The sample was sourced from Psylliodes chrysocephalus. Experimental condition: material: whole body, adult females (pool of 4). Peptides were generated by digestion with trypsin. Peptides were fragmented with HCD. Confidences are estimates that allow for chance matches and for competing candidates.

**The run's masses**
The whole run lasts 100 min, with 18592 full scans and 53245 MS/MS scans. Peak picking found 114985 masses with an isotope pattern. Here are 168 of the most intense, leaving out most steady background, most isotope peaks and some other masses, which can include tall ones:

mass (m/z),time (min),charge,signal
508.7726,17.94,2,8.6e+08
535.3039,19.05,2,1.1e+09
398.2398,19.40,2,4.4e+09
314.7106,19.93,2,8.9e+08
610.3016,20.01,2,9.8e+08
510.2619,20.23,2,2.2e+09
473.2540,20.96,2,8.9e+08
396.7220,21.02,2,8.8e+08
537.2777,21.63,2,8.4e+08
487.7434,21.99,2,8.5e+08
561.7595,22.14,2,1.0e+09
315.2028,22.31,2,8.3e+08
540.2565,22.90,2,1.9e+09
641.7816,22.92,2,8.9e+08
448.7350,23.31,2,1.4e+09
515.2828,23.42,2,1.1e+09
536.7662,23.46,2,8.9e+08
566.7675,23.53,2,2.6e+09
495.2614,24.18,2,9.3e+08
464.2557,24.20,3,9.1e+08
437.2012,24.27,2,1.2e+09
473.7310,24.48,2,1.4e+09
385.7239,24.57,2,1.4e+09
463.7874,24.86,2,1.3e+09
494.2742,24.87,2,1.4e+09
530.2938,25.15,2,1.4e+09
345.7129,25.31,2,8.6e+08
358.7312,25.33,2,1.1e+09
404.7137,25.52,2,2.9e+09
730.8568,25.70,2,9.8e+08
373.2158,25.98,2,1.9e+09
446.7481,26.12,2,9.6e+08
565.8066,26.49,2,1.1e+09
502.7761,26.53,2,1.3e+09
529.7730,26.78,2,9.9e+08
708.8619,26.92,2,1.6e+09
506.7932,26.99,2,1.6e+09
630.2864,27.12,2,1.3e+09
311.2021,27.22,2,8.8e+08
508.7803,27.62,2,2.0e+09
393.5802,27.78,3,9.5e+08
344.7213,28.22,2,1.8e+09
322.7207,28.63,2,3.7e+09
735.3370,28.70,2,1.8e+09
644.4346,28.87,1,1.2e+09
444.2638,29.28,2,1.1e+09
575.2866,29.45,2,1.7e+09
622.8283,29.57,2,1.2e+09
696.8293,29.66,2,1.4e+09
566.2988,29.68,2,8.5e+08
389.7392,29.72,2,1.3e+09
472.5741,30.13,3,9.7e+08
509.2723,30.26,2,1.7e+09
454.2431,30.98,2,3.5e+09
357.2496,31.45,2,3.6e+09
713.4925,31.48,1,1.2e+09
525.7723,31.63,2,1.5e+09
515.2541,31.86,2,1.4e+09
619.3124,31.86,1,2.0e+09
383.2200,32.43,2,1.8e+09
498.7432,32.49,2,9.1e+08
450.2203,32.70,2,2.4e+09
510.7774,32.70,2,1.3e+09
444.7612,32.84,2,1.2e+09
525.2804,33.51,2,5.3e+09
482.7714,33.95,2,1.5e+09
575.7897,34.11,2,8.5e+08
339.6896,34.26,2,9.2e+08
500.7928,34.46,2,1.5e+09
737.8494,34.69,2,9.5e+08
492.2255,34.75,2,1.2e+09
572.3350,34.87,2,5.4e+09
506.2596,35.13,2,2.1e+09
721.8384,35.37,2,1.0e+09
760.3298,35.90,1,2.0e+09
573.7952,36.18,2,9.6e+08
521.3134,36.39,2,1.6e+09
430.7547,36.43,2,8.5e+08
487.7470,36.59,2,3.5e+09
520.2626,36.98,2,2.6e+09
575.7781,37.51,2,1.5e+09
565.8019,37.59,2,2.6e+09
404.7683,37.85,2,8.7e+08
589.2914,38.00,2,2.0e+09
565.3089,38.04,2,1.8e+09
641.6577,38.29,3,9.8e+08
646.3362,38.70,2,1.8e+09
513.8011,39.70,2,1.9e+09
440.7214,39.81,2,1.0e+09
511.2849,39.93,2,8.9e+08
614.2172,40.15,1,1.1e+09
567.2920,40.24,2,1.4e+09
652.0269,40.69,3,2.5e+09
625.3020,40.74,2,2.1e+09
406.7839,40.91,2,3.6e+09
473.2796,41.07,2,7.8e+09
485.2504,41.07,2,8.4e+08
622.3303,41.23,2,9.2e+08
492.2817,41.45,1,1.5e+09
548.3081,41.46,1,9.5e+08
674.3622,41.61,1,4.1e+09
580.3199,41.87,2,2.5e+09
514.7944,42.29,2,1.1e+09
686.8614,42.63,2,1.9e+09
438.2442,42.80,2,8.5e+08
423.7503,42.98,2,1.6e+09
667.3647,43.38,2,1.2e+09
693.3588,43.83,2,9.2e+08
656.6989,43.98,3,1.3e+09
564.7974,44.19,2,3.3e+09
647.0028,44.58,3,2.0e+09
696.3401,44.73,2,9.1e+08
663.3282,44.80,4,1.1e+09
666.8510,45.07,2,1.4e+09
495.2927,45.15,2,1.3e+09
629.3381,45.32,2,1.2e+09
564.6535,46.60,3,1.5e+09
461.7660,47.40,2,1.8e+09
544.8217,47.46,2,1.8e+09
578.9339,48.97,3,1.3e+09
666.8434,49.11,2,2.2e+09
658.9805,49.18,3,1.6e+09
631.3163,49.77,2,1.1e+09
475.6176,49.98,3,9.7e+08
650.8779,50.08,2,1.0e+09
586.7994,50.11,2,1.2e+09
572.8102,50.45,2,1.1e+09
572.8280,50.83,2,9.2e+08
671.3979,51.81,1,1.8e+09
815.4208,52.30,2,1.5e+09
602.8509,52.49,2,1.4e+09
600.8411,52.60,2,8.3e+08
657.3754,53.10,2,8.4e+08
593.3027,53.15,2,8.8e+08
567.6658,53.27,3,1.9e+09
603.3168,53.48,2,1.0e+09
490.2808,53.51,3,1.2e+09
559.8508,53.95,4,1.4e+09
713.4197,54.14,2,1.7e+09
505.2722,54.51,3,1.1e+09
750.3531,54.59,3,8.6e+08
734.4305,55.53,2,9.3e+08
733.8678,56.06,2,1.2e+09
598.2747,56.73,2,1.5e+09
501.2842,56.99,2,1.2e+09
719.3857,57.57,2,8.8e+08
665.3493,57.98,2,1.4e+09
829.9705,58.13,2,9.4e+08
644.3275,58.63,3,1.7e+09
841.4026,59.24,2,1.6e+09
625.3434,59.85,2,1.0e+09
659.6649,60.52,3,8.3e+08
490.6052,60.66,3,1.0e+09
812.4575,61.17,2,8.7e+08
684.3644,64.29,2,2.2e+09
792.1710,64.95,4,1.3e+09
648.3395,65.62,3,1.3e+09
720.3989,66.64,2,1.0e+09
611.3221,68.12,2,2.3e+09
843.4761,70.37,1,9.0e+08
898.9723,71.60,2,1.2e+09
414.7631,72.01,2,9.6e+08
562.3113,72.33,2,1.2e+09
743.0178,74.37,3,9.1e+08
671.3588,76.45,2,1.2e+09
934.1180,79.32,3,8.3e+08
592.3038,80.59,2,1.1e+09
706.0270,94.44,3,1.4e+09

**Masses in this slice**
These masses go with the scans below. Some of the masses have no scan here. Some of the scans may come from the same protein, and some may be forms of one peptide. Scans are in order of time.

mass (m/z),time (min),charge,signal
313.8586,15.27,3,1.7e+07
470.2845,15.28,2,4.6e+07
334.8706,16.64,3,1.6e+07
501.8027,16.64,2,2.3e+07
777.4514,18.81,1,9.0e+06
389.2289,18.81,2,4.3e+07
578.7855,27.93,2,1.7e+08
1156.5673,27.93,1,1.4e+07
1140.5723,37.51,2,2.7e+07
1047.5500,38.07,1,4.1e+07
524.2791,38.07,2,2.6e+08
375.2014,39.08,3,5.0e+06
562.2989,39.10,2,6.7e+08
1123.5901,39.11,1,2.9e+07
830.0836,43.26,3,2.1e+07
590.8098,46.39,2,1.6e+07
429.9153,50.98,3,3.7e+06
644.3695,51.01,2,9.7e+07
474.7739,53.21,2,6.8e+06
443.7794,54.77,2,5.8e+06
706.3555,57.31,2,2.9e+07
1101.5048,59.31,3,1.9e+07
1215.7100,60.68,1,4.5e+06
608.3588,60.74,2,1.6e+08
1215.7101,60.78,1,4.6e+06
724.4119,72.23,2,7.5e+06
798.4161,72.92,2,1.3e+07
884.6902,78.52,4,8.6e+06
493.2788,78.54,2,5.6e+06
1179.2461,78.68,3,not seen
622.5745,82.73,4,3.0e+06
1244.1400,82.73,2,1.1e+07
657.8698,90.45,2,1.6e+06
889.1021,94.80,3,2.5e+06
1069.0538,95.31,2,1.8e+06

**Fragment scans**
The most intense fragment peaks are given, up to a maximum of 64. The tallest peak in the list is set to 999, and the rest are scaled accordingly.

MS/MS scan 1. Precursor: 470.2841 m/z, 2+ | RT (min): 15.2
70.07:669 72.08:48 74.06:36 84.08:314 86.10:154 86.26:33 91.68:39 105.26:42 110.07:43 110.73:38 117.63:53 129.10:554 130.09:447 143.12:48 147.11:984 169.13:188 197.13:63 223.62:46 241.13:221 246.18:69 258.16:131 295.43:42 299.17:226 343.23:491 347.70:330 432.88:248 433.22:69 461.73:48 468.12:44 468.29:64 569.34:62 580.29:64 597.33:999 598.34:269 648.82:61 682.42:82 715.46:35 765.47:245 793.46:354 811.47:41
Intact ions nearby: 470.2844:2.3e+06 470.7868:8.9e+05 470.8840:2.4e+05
Leading candidate: TRPLEPVK
How sure: confident
Also possible: none close
From: Malic enzyme (PSYICH_LOCUS2611, A0A9P0CCI7)
Explained peaks:
70.07 → imm. P
72.08 → imm. V
74.06 → a1
84.08 → imm. K-NH3
86.10 → imm. L/I
129.10 → y1-H2O
130.09 → y1-NH3
147.11 → y1
169.13 → internal PV-CO
197.13 → internal PV
241.13 → b2-NH3
246.18 → y2
258.16 → b2
299.17 → b5++
343.23 → y3
347.70 → b6++
468.29 → b4
569.34 → a5
597.33 → b5
682.42 → y6
765.47 → a7
793.46 → b7

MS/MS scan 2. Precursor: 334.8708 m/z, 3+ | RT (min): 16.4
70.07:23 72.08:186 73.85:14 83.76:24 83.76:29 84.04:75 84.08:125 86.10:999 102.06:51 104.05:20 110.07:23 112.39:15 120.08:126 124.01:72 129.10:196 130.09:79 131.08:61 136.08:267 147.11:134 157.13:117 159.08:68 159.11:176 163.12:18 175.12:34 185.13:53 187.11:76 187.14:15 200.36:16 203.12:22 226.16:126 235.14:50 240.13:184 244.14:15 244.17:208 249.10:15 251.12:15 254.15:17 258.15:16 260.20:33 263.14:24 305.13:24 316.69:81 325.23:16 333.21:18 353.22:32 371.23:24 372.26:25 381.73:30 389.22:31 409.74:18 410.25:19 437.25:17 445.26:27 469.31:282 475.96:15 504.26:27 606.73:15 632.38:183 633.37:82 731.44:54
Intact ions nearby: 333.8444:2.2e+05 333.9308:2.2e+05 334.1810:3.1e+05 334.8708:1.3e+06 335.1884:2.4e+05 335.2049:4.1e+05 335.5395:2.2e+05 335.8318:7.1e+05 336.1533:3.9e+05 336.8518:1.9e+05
Leading candidate: IASVYPKPK
How sure: confident
Also possible: none close
From: Malic enzyme (PSYICH_LOCUS2611, A0A9P0CCI7)
Explained peaks:
70.07 → imm. P
72.08 → imm. V
84.08 → imm. K-NH3
86.10 → imm. L/I
129.10 → y1-H2O
130.09 → y1-NH3
131.08 → internal AS-CO
136.08 → imm. Y
147.11 → y1
157.13 → a2
159.08 → internal AS
159.11 → internal SV-CO
185.13 → b2
187.11 → internal SV
226.16 → y2-H2O
235.14 → internal VY-CO
240.13 → internal ASV-H2O
244.17 → y2
254.15 → b3-H2O
258.15 → internal ASV
263.14 → internal VY
316.69 → y5++
353.22 → b4-H2O
371.23 → b4
372.26 → y3
389.22 → internal YPK
409.74 → y7++
410.25 → y7++ iso1
445.26 → y8++
469.31 → y4
632.38 → y5
731.44 → y6

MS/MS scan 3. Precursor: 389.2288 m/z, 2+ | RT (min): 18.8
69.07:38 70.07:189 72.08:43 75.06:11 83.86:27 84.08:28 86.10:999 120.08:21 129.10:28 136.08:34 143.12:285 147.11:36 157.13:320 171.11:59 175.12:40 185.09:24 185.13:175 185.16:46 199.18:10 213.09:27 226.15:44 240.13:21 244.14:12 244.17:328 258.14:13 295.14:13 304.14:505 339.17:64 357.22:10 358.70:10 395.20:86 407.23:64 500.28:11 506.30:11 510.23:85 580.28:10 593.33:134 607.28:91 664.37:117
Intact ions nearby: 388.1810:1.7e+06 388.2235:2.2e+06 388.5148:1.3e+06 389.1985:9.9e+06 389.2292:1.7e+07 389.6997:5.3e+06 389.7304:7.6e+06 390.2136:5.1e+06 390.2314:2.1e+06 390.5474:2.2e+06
Against scan 2, this peptide measures about 225.15 Da lighter. The peaks in common include that scan's b2, y1 and y2. Moved by the same mass: that scan's y5 to 407.23 (y3 here), y6 to 506.30 (y4 here).
Leading candidate: IASVYPK
How sure: confident
Also possible: none close
From: Malic enzyme (PSYICH_LOCUS2611, A0A9P0CCI7)
Explained peaks:
70.07 → imm. P
72.08 → imm. V
84.08 → imm. K-NH3
86.10 → imm. L/I
129.10 → y1-H2O
136.08 → imm. Y
147.11 → y1
157.13 → a2
185.13 → b2
226.15 → y2-H2O
240.13 → internal ASV-H2O
244.17 → y2
258.14 → internal ASV
407.23 → y3
506.30 → y4
593.33 → y5
664.37 → y6

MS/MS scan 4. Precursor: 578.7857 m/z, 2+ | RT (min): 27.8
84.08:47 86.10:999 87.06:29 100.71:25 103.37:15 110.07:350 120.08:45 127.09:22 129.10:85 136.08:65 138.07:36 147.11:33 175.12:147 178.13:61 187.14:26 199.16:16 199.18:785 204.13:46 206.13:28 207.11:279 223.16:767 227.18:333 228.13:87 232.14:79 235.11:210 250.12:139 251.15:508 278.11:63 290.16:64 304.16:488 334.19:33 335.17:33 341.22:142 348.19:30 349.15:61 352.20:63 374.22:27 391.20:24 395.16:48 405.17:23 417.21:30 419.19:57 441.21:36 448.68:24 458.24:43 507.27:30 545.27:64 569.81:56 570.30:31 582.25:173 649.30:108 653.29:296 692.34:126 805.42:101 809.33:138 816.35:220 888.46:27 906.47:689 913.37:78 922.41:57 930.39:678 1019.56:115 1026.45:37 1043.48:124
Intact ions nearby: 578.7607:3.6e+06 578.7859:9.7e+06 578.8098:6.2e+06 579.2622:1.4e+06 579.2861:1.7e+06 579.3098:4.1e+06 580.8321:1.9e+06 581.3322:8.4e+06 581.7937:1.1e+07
Leading candidate: ILNYAYDER
How sure: confident
Also possible: none close
From: Malic enzyme (PSYICH_LOCUS2611, A0A9P0CCI7)
Explained peaks:
86.10 → imm. L/I
87.06 → imm. N
136.08 → imm. Y
175.12 → y1
199.18 → a2
207.11 → internal YA-CO
227.18 → b2
228.13 → internal LN
235.11 → internal YA
250.12 → internal NY-CO
278.11 → internal NY
304.16 → y2
341.22 → b3
349.15 → internal NYA
391.20 → internal LNY
419.19 → y3
582.25 → y4
653.29 → y5
816.35 → y6
913.37 → y7-NH3
930.39 → y7
1026.45 → y8-NH3
1043.48 → y8

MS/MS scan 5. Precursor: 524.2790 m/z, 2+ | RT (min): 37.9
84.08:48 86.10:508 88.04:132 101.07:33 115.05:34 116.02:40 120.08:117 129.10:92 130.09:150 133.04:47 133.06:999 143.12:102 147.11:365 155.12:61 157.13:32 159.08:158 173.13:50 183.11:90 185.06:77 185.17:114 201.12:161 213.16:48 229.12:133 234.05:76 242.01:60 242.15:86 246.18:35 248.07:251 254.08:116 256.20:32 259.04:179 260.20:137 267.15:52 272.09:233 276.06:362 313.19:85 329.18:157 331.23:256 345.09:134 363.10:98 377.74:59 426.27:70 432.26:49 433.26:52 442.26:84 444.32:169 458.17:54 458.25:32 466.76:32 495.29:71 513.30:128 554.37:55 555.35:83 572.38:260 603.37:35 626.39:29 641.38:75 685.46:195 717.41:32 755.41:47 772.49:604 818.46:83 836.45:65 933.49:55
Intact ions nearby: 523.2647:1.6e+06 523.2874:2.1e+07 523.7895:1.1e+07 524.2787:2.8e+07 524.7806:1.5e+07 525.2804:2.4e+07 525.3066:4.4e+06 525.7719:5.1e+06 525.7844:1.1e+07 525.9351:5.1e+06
Leading candidate: DC(cam)SIQIAIK
How sure: confident
Also possible: none close
From: Malic enzyme (PSYICH_LOCUS2611, A0A9P0CCI7)
Explained peaks:
84.08 → imm. K-NH3
86.10 → imm. L/I
88.04 → a1
101.07 → imm. Q
129.10 → y1-H2O
130.09 → y1-NH3
133.04 → imm. C(cam)
147.11 → y1
173.13 → internal SI-CO
183.11 → internal SI-H2O
201.12 → internal SI
242.15 → internal IQ
248.07 → a2
260.20 → y2
276.06 → b2
313.19 → internal QIA
329.18 → internal SIQ
331.23 → y3
345.09 → b3-H2O
363.10 → b3
377.74 → y7-H2O++
426.27 → internal IQIA
442.26 → internal SIQI
444.32 → y4
458.17 → b4-H2O
466.76 → y8++
555.35 → y5-NH3
572.38 → y5
685.46 → y6
772.49 → y7

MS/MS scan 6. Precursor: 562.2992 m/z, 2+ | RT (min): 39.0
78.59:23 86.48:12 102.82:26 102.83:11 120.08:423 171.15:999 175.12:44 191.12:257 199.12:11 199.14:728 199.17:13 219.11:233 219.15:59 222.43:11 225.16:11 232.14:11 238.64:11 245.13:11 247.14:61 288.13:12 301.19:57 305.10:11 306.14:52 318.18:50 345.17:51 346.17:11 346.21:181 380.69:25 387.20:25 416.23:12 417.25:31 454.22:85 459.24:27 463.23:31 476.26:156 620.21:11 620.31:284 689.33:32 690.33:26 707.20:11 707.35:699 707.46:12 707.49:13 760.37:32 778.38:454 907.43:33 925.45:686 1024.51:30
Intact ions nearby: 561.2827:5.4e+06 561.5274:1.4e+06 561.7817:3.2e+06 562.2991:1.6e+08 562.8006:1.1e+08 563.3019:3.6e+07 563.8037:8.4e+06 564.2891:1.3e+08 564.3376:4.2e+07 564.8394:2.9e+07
Leading candidate: VVFASGSPFGR
How sure: confident
Also possible: none close
From: Malic enzyme (PSYICH_LOCUS2611, A0A9P0CCI7)
Explained peaks:
120.08 → imm. F
171.15 → a2
175.12 → y1
191.12 → internal FA-CO
199.14 → b2
219.11 → internal FA
219.15 → internal VF-CO
232.14 → y2
245.13 → internal PF
247.14 → internal VF
288.13 → internal FAS-H2O
306.14 → internal FAS
318.18 → internal VFA
345.17 → y7-H2O++
346.21 → b3
380.69 → y8-H2O++
417.25 → b4
454.22 → y9-H2O++
459.24 → y4-NH3
463.23 → y9++
476.26 → y4
620.31 → y6
689.33 → y7-H2O
707.35 → y7
760.37 → y8-H2O
778.38 → y8
907.43 → y9-H2O
925.45 → y9
1024.51 → y10

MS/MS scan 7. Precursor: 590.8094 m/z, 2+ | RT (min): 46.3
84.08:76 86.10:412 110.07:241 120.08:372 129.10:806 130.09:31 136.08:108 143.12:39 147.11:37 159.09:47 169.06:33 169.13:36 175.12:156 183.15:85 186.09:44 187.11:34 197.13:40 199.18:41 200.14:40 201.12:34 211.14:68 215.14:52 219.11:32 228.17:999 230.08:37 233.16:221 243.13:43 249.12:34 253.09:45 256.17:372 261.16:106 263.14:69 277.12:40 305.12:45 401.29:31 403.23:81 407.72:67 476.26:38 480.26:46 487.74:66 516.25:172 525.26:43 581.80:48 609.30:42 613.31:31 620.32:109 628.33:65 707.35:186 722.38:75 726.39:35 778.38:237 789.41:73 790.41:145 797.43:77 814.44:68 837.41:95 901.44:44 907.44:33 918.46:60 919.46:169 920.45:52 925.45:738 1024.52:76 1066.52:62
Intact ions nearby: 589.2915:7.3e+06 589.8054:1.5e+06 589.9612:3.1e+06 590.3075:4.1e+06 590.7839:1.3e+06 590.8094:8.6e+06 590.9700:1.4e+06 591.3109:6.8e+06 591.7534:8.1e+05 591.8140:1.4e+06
Compared with scan 6, the neutral mass is about 57.02 Da heavier. The peaks in common include that scan's y1, y4, y6, y7, y8, y9 and y10. Shifted by that mass: scan 6's b2 to 256.17, b3 to 403.23.
Leading candidate: (cam)-VVFASGSPFGR
How sure: likely
Also possible: none close
From: Malic enzyme (PSYICH_LOCUS2611, A0A9P0CCI7), if the peptide is right
Explained peaks:
120.08 → imm. F
129.10 → a1
175.12 → y1
219.11 → internal FA
228.17 → a2
256.17 → b2
403.23 → b3
476.26 → y4
620.32 → y6
707.35 → y7
778.38 → y8
907.44 → y9-H2O
925.45 → y9
1024.52 → y10

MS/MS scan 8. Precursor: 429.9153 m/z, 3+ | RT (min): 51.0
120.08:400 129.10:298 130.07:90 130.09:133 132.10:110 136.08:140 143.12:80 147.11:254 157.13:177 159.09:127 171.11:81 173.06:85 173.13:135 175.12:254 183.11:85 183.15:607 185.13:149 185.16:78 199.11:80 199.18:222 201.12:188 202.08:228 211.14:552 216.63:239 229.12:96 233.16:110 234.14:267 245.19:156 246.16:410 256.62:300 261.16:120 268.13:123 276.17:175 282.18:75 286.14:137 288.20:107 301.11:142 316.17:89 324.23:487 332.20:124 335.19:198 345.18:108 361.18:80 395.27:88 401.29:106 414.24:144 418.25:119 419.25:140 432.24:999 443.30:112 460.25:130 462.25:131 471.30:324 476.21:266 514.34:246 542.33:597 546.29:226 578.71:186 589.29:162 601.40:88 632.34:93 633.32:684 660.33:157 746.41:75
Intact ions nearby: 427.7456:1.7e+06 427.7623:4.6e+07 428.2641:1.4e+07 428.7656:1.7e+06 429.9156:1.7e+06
Leading candidate: PIIFALSNPTSK
How sure: confident
Also possible: none close
From: Malic enzyme (PSYICH_LOCUS2611, A0A9P0CCI7)
Explained peaks:
120.08 → imm. F
129.10 → y1-H2O
130.09 → y1-NH3
147.11 → y1
157.13 → internal AL-CO
159.09 → y3-H2O++
171.11 → internal PT-CO
173.13 → internal LS-CO
183.11 → internal LS-H2O
183.15 → a2
185.13 → internal AL
199.11 → internal PT
201.12 → internal LS
202.08 → internal SN
211.14 → b2
216.63 → y4++
233.16 → internal IF-CO
234.14 → y2
261.16 → internal IF
268.13 → internal PTS-H2O
286.14 → internal PTS
324.23 → b3
332.20 → internal IFA
335.19 → y3
432.24 → y4
443.30 → a4
471.30 → b4
514.34 → a5
542.33 → b5
546.29 → y5
633.32 → y6

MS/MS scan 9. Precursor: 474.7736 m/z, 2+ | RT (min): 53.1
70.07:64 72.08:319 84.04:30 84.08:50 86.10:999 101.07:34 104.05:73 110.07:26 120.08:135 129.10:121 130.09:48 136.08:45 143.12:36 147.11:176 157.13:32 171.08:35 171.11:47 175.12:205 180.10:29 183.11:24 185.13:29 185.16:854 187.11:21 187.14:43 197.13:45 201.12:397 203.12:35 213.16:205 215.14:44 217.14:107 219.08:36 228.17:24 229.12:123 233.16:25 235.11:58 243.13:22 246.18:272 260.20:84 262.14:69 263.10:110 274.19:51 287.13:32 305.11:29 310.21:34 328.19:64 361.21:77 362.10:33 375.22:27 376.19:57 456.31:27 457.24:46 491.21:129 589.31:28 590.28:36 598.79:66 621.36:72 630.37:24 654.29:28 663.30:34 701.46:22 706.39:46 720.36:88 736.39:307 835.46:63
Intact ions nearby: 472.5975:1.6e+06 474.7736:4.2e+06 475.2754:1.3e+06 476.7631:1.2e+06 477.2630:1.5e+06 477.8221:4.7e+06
Leading candidate: LVDFLDVK
How sure: confident
Also possible: none close
From: Armadillo repeat-containing protein gudu (PSYICH_LOCUS2735, A0A9P0G826)
Explained peaks:
72.08 → imm. V
84.08 → imm. K-NH3
86.10 → imm. L/I
120.08 → imm. F
129.10 → y1-H2O
130.09 → y1-NH3
147.11 → y1
185.16 → a2
201.12 → internal LD-CO
213.16 → b2
228.17 → y2-H2O
229.12 → internal LD
235.11 → internal DF-CO
246.18 → y2
263.10 → internal DF
328.19 → b3
361.21 → y3
376.19 → internal DFL
491.21 → internal DFLD
621.36 → y5
736.39 → y6
835.46 → y7

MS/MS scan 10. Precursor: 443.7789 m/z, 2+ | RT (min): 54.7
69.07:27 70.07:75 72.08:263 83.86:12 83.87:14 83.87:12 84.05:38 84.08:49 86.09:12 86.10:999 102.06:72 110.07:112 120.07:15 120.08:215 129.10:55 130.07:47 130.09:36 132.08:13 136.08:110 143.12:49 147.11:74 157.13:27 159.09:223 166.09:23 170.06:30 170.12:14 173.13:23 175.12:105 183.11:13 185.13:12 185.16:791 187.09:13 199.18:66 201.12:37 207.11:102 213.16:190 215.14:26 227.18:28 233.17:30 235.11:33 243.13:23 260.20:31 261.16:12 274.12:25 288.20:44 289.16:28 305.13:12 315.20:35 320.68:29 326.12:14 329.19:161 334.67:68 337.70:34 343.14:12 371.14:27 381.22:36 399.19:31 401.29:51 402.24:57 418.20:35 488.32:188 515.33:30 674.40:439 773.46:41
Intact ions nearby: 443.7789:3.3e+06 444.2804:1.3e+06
Leading candidate: LVWSLLR
How sure: confident
Also possible: none close
From: Armadillo repeat-containing protein gudu (PSYICH_LOCUS2735, A0A9P0G826)
Explained peaks:
72.08 → imm. V
86.10 → imm. L/I
159.09 → imm. W
173.13 → internal SL-CO
175.12 → y1
183.11 → internal SL-H2O
185.16 → a2
199.18 → internal LL-CO
201.12 → internal SL
213.16 → b2
227.18 → internal LL
274.12 → internal WS
288.20 → y2
329.19 → y5-NH3++
337.70 → y5++
401.29 → y3
488.32 → y4
674.40 → y5
773.46 → y6

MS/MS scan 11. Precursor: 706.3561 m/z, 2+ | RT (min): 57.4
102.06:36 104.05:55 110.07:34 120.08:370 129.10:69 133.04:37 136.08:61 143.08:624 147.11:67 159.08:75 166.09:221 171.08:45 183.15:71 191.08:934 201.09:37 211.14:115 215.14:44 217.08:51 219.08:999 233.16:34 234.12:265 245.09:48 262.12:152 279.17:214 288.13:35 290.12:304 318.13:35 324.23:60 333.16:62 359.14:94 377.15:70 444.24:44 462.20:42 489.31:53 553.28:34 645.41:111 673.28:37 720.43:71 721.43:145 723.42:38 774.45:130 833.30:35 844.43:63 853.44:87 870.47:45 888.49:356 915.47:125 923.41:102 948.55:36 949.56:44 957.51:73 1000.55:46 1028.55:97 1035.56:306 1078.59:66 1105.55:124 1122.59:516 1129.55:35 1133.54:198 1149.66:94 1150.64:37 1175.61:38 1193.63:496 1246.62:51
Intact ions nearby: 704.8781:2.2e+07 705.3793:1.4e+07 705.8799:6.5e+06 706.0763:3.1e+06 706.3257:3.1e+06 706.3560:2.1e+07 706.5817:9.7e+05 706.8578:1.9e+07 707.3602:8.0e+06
Leading candidate: SMASFNERPIIF
How sure: confident
Also possible: none close
From: Malic enzyme (PSYICH_LOCUS2611, A0A9P0CCI7)
Explained peaks:
102.06 → imm. E
104.05 → imm. M
120.08 → imm. F
159.08 → internal AS
166.09 → y1
183.15 → internal PI-CO
191.08 → a2
211.14 → internal PI
219.08 → b2
262.12 → a3
279.17 → y2
290.12 → b3
324.23 → internal PII
359.14 → b4-H2O
377.15 → b4
462.20 → b8++
489.31 → y4
645.41 → y5
774.45 → y6
888.49 → y7
923.41 → b8
1035.56 → y8
1105.55 → a10
1122.59 → y9
1133.54 → b10
1175.61 → y10-H2O
1193.63 → y10
1246.62 → b11

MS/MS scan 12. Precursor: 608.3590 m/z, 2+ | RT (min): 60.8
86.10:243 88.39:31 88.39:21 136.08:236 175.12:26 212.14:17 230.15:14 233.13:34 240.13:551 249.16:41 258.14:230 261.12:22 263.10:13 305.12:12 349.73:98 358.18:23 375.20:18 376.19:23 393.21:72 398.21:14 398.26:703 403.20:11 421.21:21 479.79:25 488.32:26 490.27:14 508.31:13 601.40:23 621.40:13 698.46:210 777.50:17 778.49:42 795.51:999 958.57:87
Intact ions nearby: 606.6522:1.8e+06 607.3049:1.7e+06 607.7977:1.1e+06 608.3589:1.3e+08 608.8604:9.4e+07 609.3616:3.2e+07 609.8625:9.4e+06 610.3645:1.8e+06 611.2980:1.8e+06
Leading candidate: GSLYPPLSLIR
How sure: confident
Also possible: none close
From: Malic enzyme (PSYICH_LOCUS2611, A0A9P0CCI7)
Explained peaks:
86.10 → imm. L/I
136.08 → imm. Y
175.12 → y1
230.15 → a3
233.13 → internal YP-CO
240.13 → b3-H2O
258.14 → b3
261.12 → internal YP
349.73 → y6++
358.18 → internal YPP
393.21 → a4
398.26 → y7++
403.20 → b4-H2O
421.21 → b4
479.79 → y8++
488.32 → y4
508.31 → internal PPLSL
601.40 → y5
621.40 → internal PPLSLI
698.46 → y6
777.50 → y7-H2O
778.49 → y7-NH3
795.51 → y7
958.57 → y8

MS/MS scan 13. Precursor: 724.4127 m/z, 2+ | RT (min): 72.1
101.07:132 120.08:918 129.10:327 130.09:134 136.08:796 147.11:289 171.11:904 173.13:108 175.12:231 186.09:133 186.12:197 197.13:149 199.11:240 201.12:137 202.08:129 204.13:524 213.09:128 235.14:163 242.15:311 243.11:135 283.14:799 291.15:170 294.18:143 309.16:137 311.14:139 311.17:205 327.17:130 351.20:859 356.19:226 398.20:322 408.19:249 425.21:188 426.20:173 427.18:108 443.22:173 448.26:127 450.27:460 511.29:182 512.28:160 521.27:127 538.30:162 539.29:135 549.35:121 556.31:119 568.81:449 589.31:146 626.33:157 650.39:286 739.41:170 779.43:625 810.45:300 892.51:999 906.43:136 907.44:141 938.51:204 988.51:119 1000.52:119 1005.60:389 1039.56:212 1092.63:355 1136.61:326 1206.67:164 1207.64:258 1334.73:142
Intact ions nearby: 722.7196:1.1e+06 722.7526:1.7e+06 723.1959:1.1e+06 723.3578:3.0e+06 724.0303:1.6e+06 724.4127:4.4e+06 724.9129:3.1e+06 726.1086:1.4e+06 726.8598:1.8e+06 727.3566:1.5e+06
Leading candidate: LGANSLLETVVFGK
How sure: confident
Also possible: none close
From: succinate dehydrogenase (PSYICH_LOCUS710, A0A9P0CG10)
Explained peaks:
120.08 → imm. F
129.10 → y1-H2O
130.09 → y1-NH3
147.11 → y1
171.11 → b2
173.13 → internal SL-CO
186.09 → internal AN
186.12 → y2-H2O
201.12 → internal SL
202.08 → internal NS
204.13 → y2
242.15 → b3
243.11 → internal GAN
351.20 → y3
356.19 → b4
425.21 → b5-H2O
426.20 → b5-NH3
443.22 → b5
450.27 → y4
538.30 → b6-H2O
539.29 → b6-NH3
556.31 → b6
650.39 → y6
779.43 → y7
892.51 → y8
1005.60 → y9
1092.63 → y10
1206.67 → y11
1334.73 → y13

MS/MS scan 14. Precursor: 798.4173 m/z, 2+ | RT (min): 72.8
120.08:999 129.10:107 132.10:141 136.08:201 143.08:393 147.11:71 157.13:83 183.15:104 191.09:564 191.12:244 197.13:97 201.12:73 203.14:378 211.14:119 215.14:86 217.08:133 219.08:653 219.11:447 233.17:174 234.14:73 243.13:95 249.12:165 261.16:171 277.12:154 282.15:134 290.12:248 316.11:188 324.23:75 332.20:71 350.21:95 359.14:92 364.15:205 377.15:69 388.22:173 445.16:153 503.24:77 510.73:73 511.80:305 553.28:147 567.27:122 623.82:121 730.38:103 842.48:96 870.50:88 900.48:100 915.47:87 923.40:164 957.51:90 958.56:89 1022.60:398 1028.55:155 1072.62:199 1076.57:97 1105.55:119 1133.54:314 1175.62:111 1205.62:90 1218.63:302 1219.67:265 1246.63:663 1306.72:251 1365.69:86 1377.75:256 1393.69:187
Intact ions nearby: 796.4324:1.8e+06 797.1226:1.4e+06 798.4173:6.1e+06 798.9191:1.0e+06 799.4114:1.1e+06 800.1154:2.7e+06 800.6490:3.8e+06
Relative to scan 11, this peptide measures about 184.12 Da heavier. Shared peaks include scan 11's b2, b3, b4, b8, b10 and b11. Shifted by that mass: that scan's y1 to 350.21 (y3 here), y6 to 958.56 (y8 here), y7 to 1072.62 (y9 here), y8 to 1219.67 (y10 here), y9 to 1306.72 (y11 here).
Leading candidate: SMASFNERPIIFAL
How sure: confident
Also possible: none close
From: Malic enzyme (PSYICH_LOCUS2611, A0A9P0CCI7)
Explained peaks:
120.08 → imm. F
132.10 → y1
183.15 → internal PI-CO
191.09 → a2
191.12 → internal FA-CO
203.14 → y2
211.14 → internal PI
219.08 → b2
219.11 → internal FA
233.17 → internal IF-CO
261.16 → internal IF
290.12 → b3
324.23 → internal PII
332.20 → y3-H2O
350.21 → y3
359.14 → b4-H2O
377.15 → b4
510.73 → b9++
567.27 → b10++
623.82 → b11++
923.40 → b8
958.56 → y8
1072.62 → y9
1105.55 → a10
1133.54 → b10
1218.63 → a11
1219.67 → y10
1246.63 → b11
1306.72 → y11
1365.69 → a12
1377.75 → y12
1393.69 → b12

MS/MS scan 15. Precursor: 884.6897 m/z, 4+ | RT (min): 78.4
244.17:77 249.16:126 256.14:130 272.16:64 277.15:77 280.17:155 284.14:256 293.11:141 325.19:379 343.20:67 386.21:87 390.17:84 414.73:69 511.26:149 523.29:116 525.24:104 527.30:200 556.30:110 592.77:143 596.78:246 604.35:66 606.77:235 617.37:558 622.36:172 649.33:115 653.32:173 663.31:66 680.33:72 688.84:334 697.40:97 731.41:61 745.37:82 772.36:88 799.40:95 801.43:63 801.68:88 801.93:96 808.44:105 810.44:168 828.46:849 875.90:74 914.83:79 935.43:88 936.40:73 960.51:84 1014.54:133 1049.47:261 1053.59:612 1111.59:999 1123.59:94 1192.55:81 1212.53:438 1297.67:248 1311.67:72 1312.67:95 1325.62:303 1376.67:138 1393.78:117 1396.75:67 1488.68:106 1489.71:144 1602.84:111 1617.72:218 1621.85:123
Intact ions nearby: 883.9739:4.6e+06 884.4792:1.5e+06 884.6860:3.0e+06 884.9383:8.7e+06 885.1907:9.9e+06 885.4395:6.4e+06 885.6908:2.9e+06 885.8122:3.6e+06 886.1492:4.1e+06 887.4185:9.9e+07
Leading candidate: YIETHQYNYIYEPSLPQVWPWPNPPYIK
How sure: confident
Also possible: none close
From: Malic enzyme (PSYICH_LOCUS2611, A0A9P0CCI7)
Explained peaks:
249.16 → a2
256.14 → internal WP-CO
277.15 → b2
284.14 → internal WP
293.11 → internal YE
325.19 → internal PQV
390.17 → internal YEP
414.73 → y7++
511.26 → internal PQVW
523.29 → internal PSLPQ
525.24 → b8++
556.30 → y9++
606.77 → b9++
617.37 → y5
622.36 → internal PSLPQV
649.33 → y10++
663.31 → b10++
731.41 → y6
772.36 → b6
828.46 → y7
935.43 → b7
1014.54 → y8
1049.47 → b8
1111.59 → y9
1212.53 → b9
1297.67 → y10
1325.62 → b10
1396.75 → y11
1488.68 → b11
1617.72 → b12
1621.85 → y13

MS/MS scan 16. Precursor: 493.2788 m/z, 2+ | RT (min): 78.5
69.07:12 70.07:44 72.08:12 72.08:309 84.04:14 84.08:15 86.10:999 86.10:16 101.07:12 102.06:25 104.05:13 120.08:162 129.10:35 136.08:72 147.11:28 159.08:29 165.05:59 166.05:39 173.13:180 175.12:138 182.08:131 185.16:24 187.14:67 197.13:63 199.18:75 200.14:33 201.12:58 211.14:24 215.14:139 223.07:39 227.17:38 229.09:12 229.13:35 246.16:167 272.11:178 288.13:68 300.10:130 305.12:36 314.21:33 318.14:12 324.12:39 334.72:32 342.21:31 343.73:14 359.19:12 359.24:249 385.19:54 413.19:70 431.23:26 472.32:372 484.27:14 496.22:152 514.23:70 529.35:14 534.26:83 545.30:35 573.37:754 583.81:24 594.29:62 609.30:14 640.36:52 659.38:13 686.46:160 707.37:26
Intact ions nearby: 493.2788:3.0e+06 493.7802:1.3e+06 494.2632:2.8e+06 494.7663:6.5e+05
Leading candidate: C(pyrocam)GVITLLAR
How sure: likely
Also possible: none close
From: Armadillo repeat-containing protein gudu (PSYICH_LOCUS2735, A0A9P0G826), if the peptide is right
Explained peaks:
72.08 → imm. V
86.10 → imm. L/I
175.12 → y1
187.14 → internal IT-CO
197.13 → internal IT-H2O
199.18 → internal LL-CO
215.14 → internal IT
227.17 → internal LL
229.13 → y2-NH3
246.16 → y2
272.11 → a3
300.10 → b3
314.21 → internal VIT
334.72 → y6-H2O++
342.21 → y3-NH3
343.73 → y6++
359.24 → y3
385.19 → a4
413.19 → b4
472.32 → y4
484.27 → precursor-H2O++
496.22 → b5-H2O
514.23 → b5
573.37 → y5
609.30 → b6-H2O
686.46 → y6

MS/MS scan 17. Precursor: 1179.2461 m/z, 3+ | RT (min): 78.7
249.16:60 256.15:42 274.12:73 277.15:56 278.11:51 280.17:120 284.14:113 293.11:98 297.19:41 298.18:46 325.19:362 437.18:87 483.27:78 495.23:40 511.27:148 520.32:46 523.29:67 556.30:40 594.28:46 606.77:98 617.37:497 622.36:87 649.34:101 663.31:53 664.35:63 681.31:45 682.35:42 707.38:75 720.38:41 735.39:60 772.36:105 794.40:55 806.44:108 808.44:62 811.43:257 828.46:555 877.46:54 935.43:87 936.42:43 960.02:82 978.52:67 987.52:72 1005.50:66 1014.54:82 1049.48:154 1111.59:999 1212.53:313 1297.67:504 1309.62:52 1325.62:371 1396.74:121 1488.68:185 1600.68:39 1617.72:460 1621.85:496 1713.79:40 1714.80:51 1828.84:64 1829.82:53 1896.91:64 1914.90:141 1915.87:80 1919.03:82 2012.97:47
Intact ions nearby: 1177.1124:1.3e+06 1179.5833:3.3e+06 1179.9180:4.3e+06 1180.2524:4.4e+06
Same neutral mass as scan 15, at another charge and at about the same time. The peaks in common include scan 15's y7, y8, y9, y9++, y10, y10++, y11 and y13.
Leading candidate: YIETHQYNYIYEPSLPQVWPWPNPPYIK
How sure: confident
Also possible: none close
From: Malic enzyme (PSYICH_LOCUS2611, A0A9P0CCI7)
Explained peaks:
249.16 → a2
256.15 → internal WP-CO
277.15 → b2
278.11 → internal YN
280.17 → internal PSL-H2O
284.14 → internal WP
293.11 → internal YE
298.18 → internal PSL
325.19 → internal PQV
495.23 → internal PWPN
511.27 → internal PQVW
520.32 → y4
523.29 → internal PSLPQ
556.30 → y9++
606.77 → b9++
617.37 → y5
622.36 → internal PSLPQV
649.34 → y10++
663.31 → b10++
682.35 → internal PNPPYI
772.36 → b6
794.40 → internal PQVWPW
811.43 → y13++
828.46 → y7
935.43 → b7
960.02 → y16++
1014.54 → y8
1049.48 → b8
1111.59 → y9
1212.53 → b9
1297.67 → y10
1325.62 → b10
1396.74 → y11
1488.68 → b11
1617.72 → b12
1621.85 → y13
1914.90 → b15
1919.03 → y16

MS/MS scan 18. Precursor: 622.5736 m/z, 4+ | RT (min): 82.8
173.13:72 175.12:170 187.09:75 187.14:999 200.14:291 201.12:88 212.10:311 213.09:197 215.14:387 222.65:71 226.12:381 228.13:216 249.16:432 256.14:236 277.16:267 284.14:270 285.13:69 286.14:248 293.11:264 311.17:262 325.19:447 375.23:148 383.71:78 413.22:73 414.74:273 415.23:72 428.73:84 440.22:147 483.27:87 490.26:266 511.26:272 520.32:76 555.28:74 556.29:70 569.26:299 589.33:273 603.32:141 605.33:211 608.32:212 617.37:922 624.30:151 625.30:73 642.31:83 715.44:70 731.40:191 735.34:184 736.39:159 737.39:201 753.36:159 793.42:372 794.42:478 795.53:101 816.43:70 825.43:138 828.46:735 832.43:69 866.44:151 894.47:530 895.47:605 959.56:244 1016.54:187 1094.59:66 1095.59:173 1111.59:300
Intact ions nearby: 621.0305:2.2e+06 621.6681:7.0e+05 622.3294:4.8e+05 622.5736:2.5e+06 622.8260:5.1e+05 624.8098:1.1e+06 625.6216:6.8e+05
Compared with scan 17, the neutral mass is about 1048.45 Da lighter. Recurring here: that scan's b2, y4, y5, y7, y9 and y9++. Shifted by that mass: that scan's b15 to 866.44 (b7 here).
Leading candidate: YIYEPSLPQVWPWPNPPYIK
How sure: confident
Also possible: none close
From: Malic enzyme (PSYICH_LOCUS2611, A0A9P0CCI7)
Explained peaks:
249.16 → a2
277.16 → b2
325.19 → internal PQV
414.74 → y7++
440.22 → b3
511.26 → internal PQVW
520.32 → y4
556.29 → y9++
569.26 → b4
608.32 → internal PQVWP
617.37 → y5
731.40 → y6
735.34 → b6-H2O
753.36 → b6
828.46 → y7
866.44 → b7
1111.59 → y9

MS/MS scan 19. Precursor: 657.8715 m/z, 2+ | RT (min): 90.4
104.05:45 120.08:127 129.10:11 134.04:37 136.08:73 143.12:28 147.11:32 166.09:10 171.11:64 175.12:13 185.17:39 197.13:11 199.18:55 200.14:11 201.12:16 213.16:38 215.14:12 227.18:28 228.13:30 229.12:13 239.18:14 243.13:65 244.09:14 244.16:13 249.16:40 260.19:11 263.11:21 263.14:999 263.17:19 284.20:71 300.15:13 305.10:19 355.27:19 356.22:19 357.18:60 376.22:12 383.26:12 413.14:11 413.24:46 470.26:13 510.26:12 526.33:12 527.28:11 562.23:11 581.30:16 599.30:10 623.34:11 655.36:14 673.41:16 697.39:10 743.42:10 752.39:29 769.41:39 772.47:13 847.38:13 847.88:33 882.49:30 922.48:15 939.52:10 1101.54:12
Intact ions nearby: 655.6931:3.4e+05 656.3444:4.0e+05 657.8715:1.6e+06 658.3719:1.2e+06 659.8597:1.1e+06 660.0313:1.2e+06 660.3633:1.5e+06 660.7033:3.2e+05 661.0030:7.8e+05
Leading candidate: AVLELENIGLPF
How sure: confident
Also possible: none close
From: succinate dehydrogenase (PSYICH_LOCUS710, A0A9P0CG10)
Explained peaks:
120.08 → imm. F
143.12 → a2
166.09 → y1
171.11 → b2
185.17 → internal VL-CO
200.14 → internal NI-CO
213.16 → internal VL
215.14 → internal LE-CO
228.13 → internal NI
243.13 → internal LE
244.09 → internal EN
263.14 → y2
284.20 → b3
356.22 → internal LEL
357.18 → internal LEN
376.22 → y3
413.24 → b4
470.26 → internal LENI
526.33 → b5
655.36 → b6
752.39 → b7-NH3
769.41 → b7
882.49 → b8
922.48 → b9-NH3
939.52 → b9

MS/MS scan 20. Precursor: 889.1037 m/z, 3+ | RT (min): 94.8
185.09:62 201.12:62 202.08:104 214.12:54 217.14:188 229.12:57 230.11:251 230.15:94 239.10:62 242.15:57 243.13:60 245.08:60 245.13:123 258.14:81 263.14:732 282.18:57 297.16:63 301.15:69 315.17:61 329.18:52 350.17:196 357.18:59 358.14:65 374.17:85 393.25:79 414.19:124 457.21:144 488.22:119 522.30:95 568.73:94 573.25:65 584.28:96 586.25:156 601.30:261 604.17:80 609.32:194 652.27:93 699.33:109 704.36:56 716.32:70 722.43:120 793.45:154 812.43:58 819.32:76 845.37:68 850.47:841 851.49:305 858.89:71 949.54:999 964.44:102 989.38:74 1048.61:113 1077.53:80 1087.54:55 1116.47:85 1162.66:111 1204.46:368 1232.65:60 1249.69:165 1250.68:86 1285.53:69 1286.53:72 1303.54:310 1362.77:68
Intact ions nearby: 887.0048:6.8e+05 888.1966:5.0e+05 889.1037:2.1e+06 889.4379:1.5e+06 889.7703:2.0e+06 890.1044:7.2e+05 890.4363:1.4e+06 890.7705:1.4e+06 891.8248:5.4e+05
Leading candidate: MLENIDEDEDVLSNVVGALSEFVK
How sure: confident
Also possible: none close
From: Armadillo repeat-containing protein gudu (PSYICH_LOCUS2735, A0A9P0G826)
Explained peaks:
201.12 → internal LS
202.08 → internal SN
214.12 → internal NV
217.14 → a2
229.12 → internal ID
242.15 → internal GAL
243.13 → internal LE
245.08 → internal DE
245.13 → b2
297.16 → internal LSN-H2O
301.15 → internal SNV
315.17 → internal LSN
329.18 → internal GALS
357.18 → internal LEN
374.17 → b3
393.25 → y3
488.22 → b4
522.30 → y4
584.28 → b5-NH3
601.30 → b5
609.32 → y5
716.32 → b6
793.45 → y7
845.37 → b7
850.47 → y8
949.54 → y9
1048.61 → y10
1162.66 → y11
1204.46 → b10
1232.65 → y12-NH3
1249.69 → y12
1285.53 → b11-H2O
1286.53 → b11-NH3
1303.54 → b11
1362.77 → y13

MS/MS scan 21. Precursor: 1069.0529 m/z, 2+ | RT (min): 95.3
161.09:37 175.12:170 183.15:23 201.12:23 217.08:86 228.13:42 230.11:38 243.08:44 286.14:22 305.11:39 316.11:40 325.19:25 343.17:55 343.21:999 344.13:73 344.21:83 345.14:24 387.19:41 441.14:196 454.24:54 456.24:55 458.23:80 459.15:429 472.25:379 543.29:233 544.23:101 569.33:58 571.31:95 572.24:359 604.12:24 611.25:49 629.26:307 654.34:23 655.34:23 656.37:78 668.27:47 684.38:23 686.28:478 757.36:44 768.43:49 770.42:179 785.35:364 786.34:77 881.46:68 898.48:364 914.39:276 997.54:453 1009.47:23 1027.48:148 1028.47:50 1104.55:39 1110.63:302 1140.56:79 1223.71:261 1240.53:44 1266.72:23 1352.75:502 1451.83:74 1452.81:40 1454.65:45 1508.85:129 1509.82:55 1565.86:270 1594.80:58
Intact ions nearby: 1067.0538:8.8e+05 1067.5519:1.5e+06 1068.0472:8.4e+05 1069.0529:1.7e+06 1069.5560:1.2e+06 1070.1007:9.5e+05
Leading candidate: C(pyrocam)VTDLGGVELLVQNLAEPAR
How sure: likely
Also possible: none close
From: Armadillo repeat-containing protein gudu (PSYICH_LOCUS2735, A0A9P0G826), if the peptide is right
Explained peaks:
175.12 → y1
201.12 → internal VT
217.08 → internal TD
228.13 → internal VQ
243.08 → b2
286.14 → internal DLG
343.21 → y3
344.13 → b3
387.19 → internal TDLG
441.14 → b4-H2O
454.24 → y4-H2O
459.15 → b4
472.25 → y4
543.29 → y5
572.24 → b5
611.25 → b6-H2O
629.26 → b6
656.37 → y6
668.27 → b7-H2O
686.28 → b7
757.36 → a8
770.42 → y7
785.35 → b8
898.48 → y8
914.39 → b9
997.54 → y9
1009.47 → b10-H2O
1027.48 → b10
1110.63 → y10
1140.56 → b11
1223.71 → y11
1352.75 → y12
1451.83 → y13
1508.85 → y14
1565.86 → y15
1594.80 → b15

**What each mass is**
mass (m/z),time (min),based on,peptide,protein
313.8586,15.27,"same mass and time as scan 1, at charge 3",TRPLEPVK,Malic enzyme (A0A9P0CCI7)
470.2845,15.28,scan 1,TRPLEPVK,Malic enzyme (A0A9P0CCI7)
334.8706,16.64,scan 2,IASVYPKPK,Malic enzyme (A0A9P0CCI7)
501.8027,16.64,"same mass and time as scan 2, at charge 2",IASVYPKPK,Malic enzyme (A0A9P0CCI7)
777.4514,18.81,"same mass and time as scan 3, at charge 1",IASVYPK,Malic enzyme (A0A9P0CCI7)
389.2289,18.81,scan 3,IASVYPK,Malic enzyme (A0A9P0CCI7)
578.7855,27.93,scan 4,ILNYAYDER,Malic enzyme (A0A9P0CCI7)
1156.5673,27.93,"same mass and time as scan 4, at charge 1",ILNYAYDER,Malic enzyme (A0A9P0CCI7)
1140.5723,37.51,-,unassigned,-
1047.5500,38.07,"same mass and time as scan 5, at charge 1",DC(cam)SIQIAIK,Malic enzyme (A0A9P0CCI7)
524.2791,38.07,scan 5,DC(cam)SIQIAIK,Malic enzyme (A0A9P0CCI7)
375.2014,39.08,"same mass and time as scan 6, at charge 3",VVFASGSPFGR,Malic enzyme (A0A9P0CCI7)
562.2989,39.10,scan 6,VVFASGSPFGR,Malic enzyme (A0A9P0CCI7)
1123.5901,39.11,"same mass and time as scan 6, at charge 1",VVFASGSPFGR,Malic enzyme (A0A9P0CCI7)
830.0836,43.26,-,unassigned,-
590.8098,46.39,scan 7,(cam)-VVFASGSPFGR (uncertain),"Malic enzyme (A0A9P0CCI7), if the peptide is right"
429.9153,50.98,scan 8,PIIFALSNPTSK,Malic enzyme (A0A9P0CCI7)
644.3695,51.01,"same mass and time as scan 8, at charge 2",PIIFALSNPTSK,Malic enzyme (A0A9P0CCI7)
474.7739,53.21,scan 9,LVDFLDVK,Armadillo repeat-containing protein gudu (A0A9P0G826)
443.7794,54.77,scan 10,LVWSLLR,Armadillo repeat-containing protein gudu (A0A9P0G826)
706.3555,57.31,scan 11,SMASFNERPIIF,Malic enzyme (A0A9P0CCI7)
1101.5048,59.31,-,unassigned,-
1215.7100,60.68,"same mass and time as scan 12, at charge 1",GSLYPPLSLIR,Malic enzyme (A0A9P0CCI7)
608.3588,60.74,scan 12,GSLYPPLSLIR,Malic enzyme (A0A9P0CCI7)
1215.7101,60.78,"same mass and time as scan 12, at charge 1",GSLYPPLSLIR,Malic enzyme (A0A9P0CCI7)
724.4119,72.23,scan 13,LGANSLLETVVFGK,succinate dehydrogenase (A0A9P0CG10)
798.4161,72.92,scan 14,SMASFNERPIIFAL,Malic enzyme (A0A9P0CCI7)
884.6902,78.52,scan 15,YIETHQYNYIYEPSLPQVWPWPNPPYIK,Malic enzyme (A0A9P0CCI7)
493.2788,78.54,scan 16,C(pyrocam)GVITLLAR (uncertain),"Armadillo repeat-containing protein gudu (A0A9P0G826), if the peptide is right"
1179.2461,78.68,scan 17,YIETHQYNYIYEPSLPQVWPWPNPPYIK,Malic enzyme (A0A9P0CCI7)
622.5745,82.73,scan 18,YIYEPSLPQVWPWPNPPYIK,Malic enzyme (A0A9P0CCI7)
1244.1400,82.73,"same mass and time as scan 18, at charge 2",YIYEPSLPQVWPWPNPPYIK,Malic enzyme (A0A9P0CCI7)
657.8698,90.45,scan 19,AVLELENIGLPF,succinate dehydrogenase (A0A9P0CG10)
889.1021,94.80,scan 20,MLENIDEDEDVLSNVVGALSEFVK,Armadillo repeat-containing protein gudu (A0A9P0G826)
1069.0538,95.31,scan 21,C(pyrocam)VTDLGGVELLVQNLAEPAR (uncertain),"Armadillo repeat-containing protein gudu (A0A9P0G826), if the peptide is right"

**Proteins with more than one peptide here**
- Scans 1, 2, 3, 4, 5, 6, 8, 11, 12, 14, 15, 17 and 18: 12 peptides of Malic enzyme (PSYICH_LOCUS2611, A0A9P0CCI7). These scans cover residues 430-449, 465-475, 533-570 and 575-610 of its 613 residues. Scan 7 may belong here too.
- Scans 9, 10 and 20: 3 peptides of Armadillo repeat-containing protein gudu (PSYICH_LOCUS2735, A0A9P0G826). These scans cover residues 182-189, 371-394 and 451-457 of its 663 residues. Scans 16 and 21 may belong here too.
- Scans 13 and 19: 2 peptides of succinate dehydrogenase (PSYICH_LOCUS710, A0A9P0CG10). These scans cover residues 97-108 and 401-414 of its 612 residues.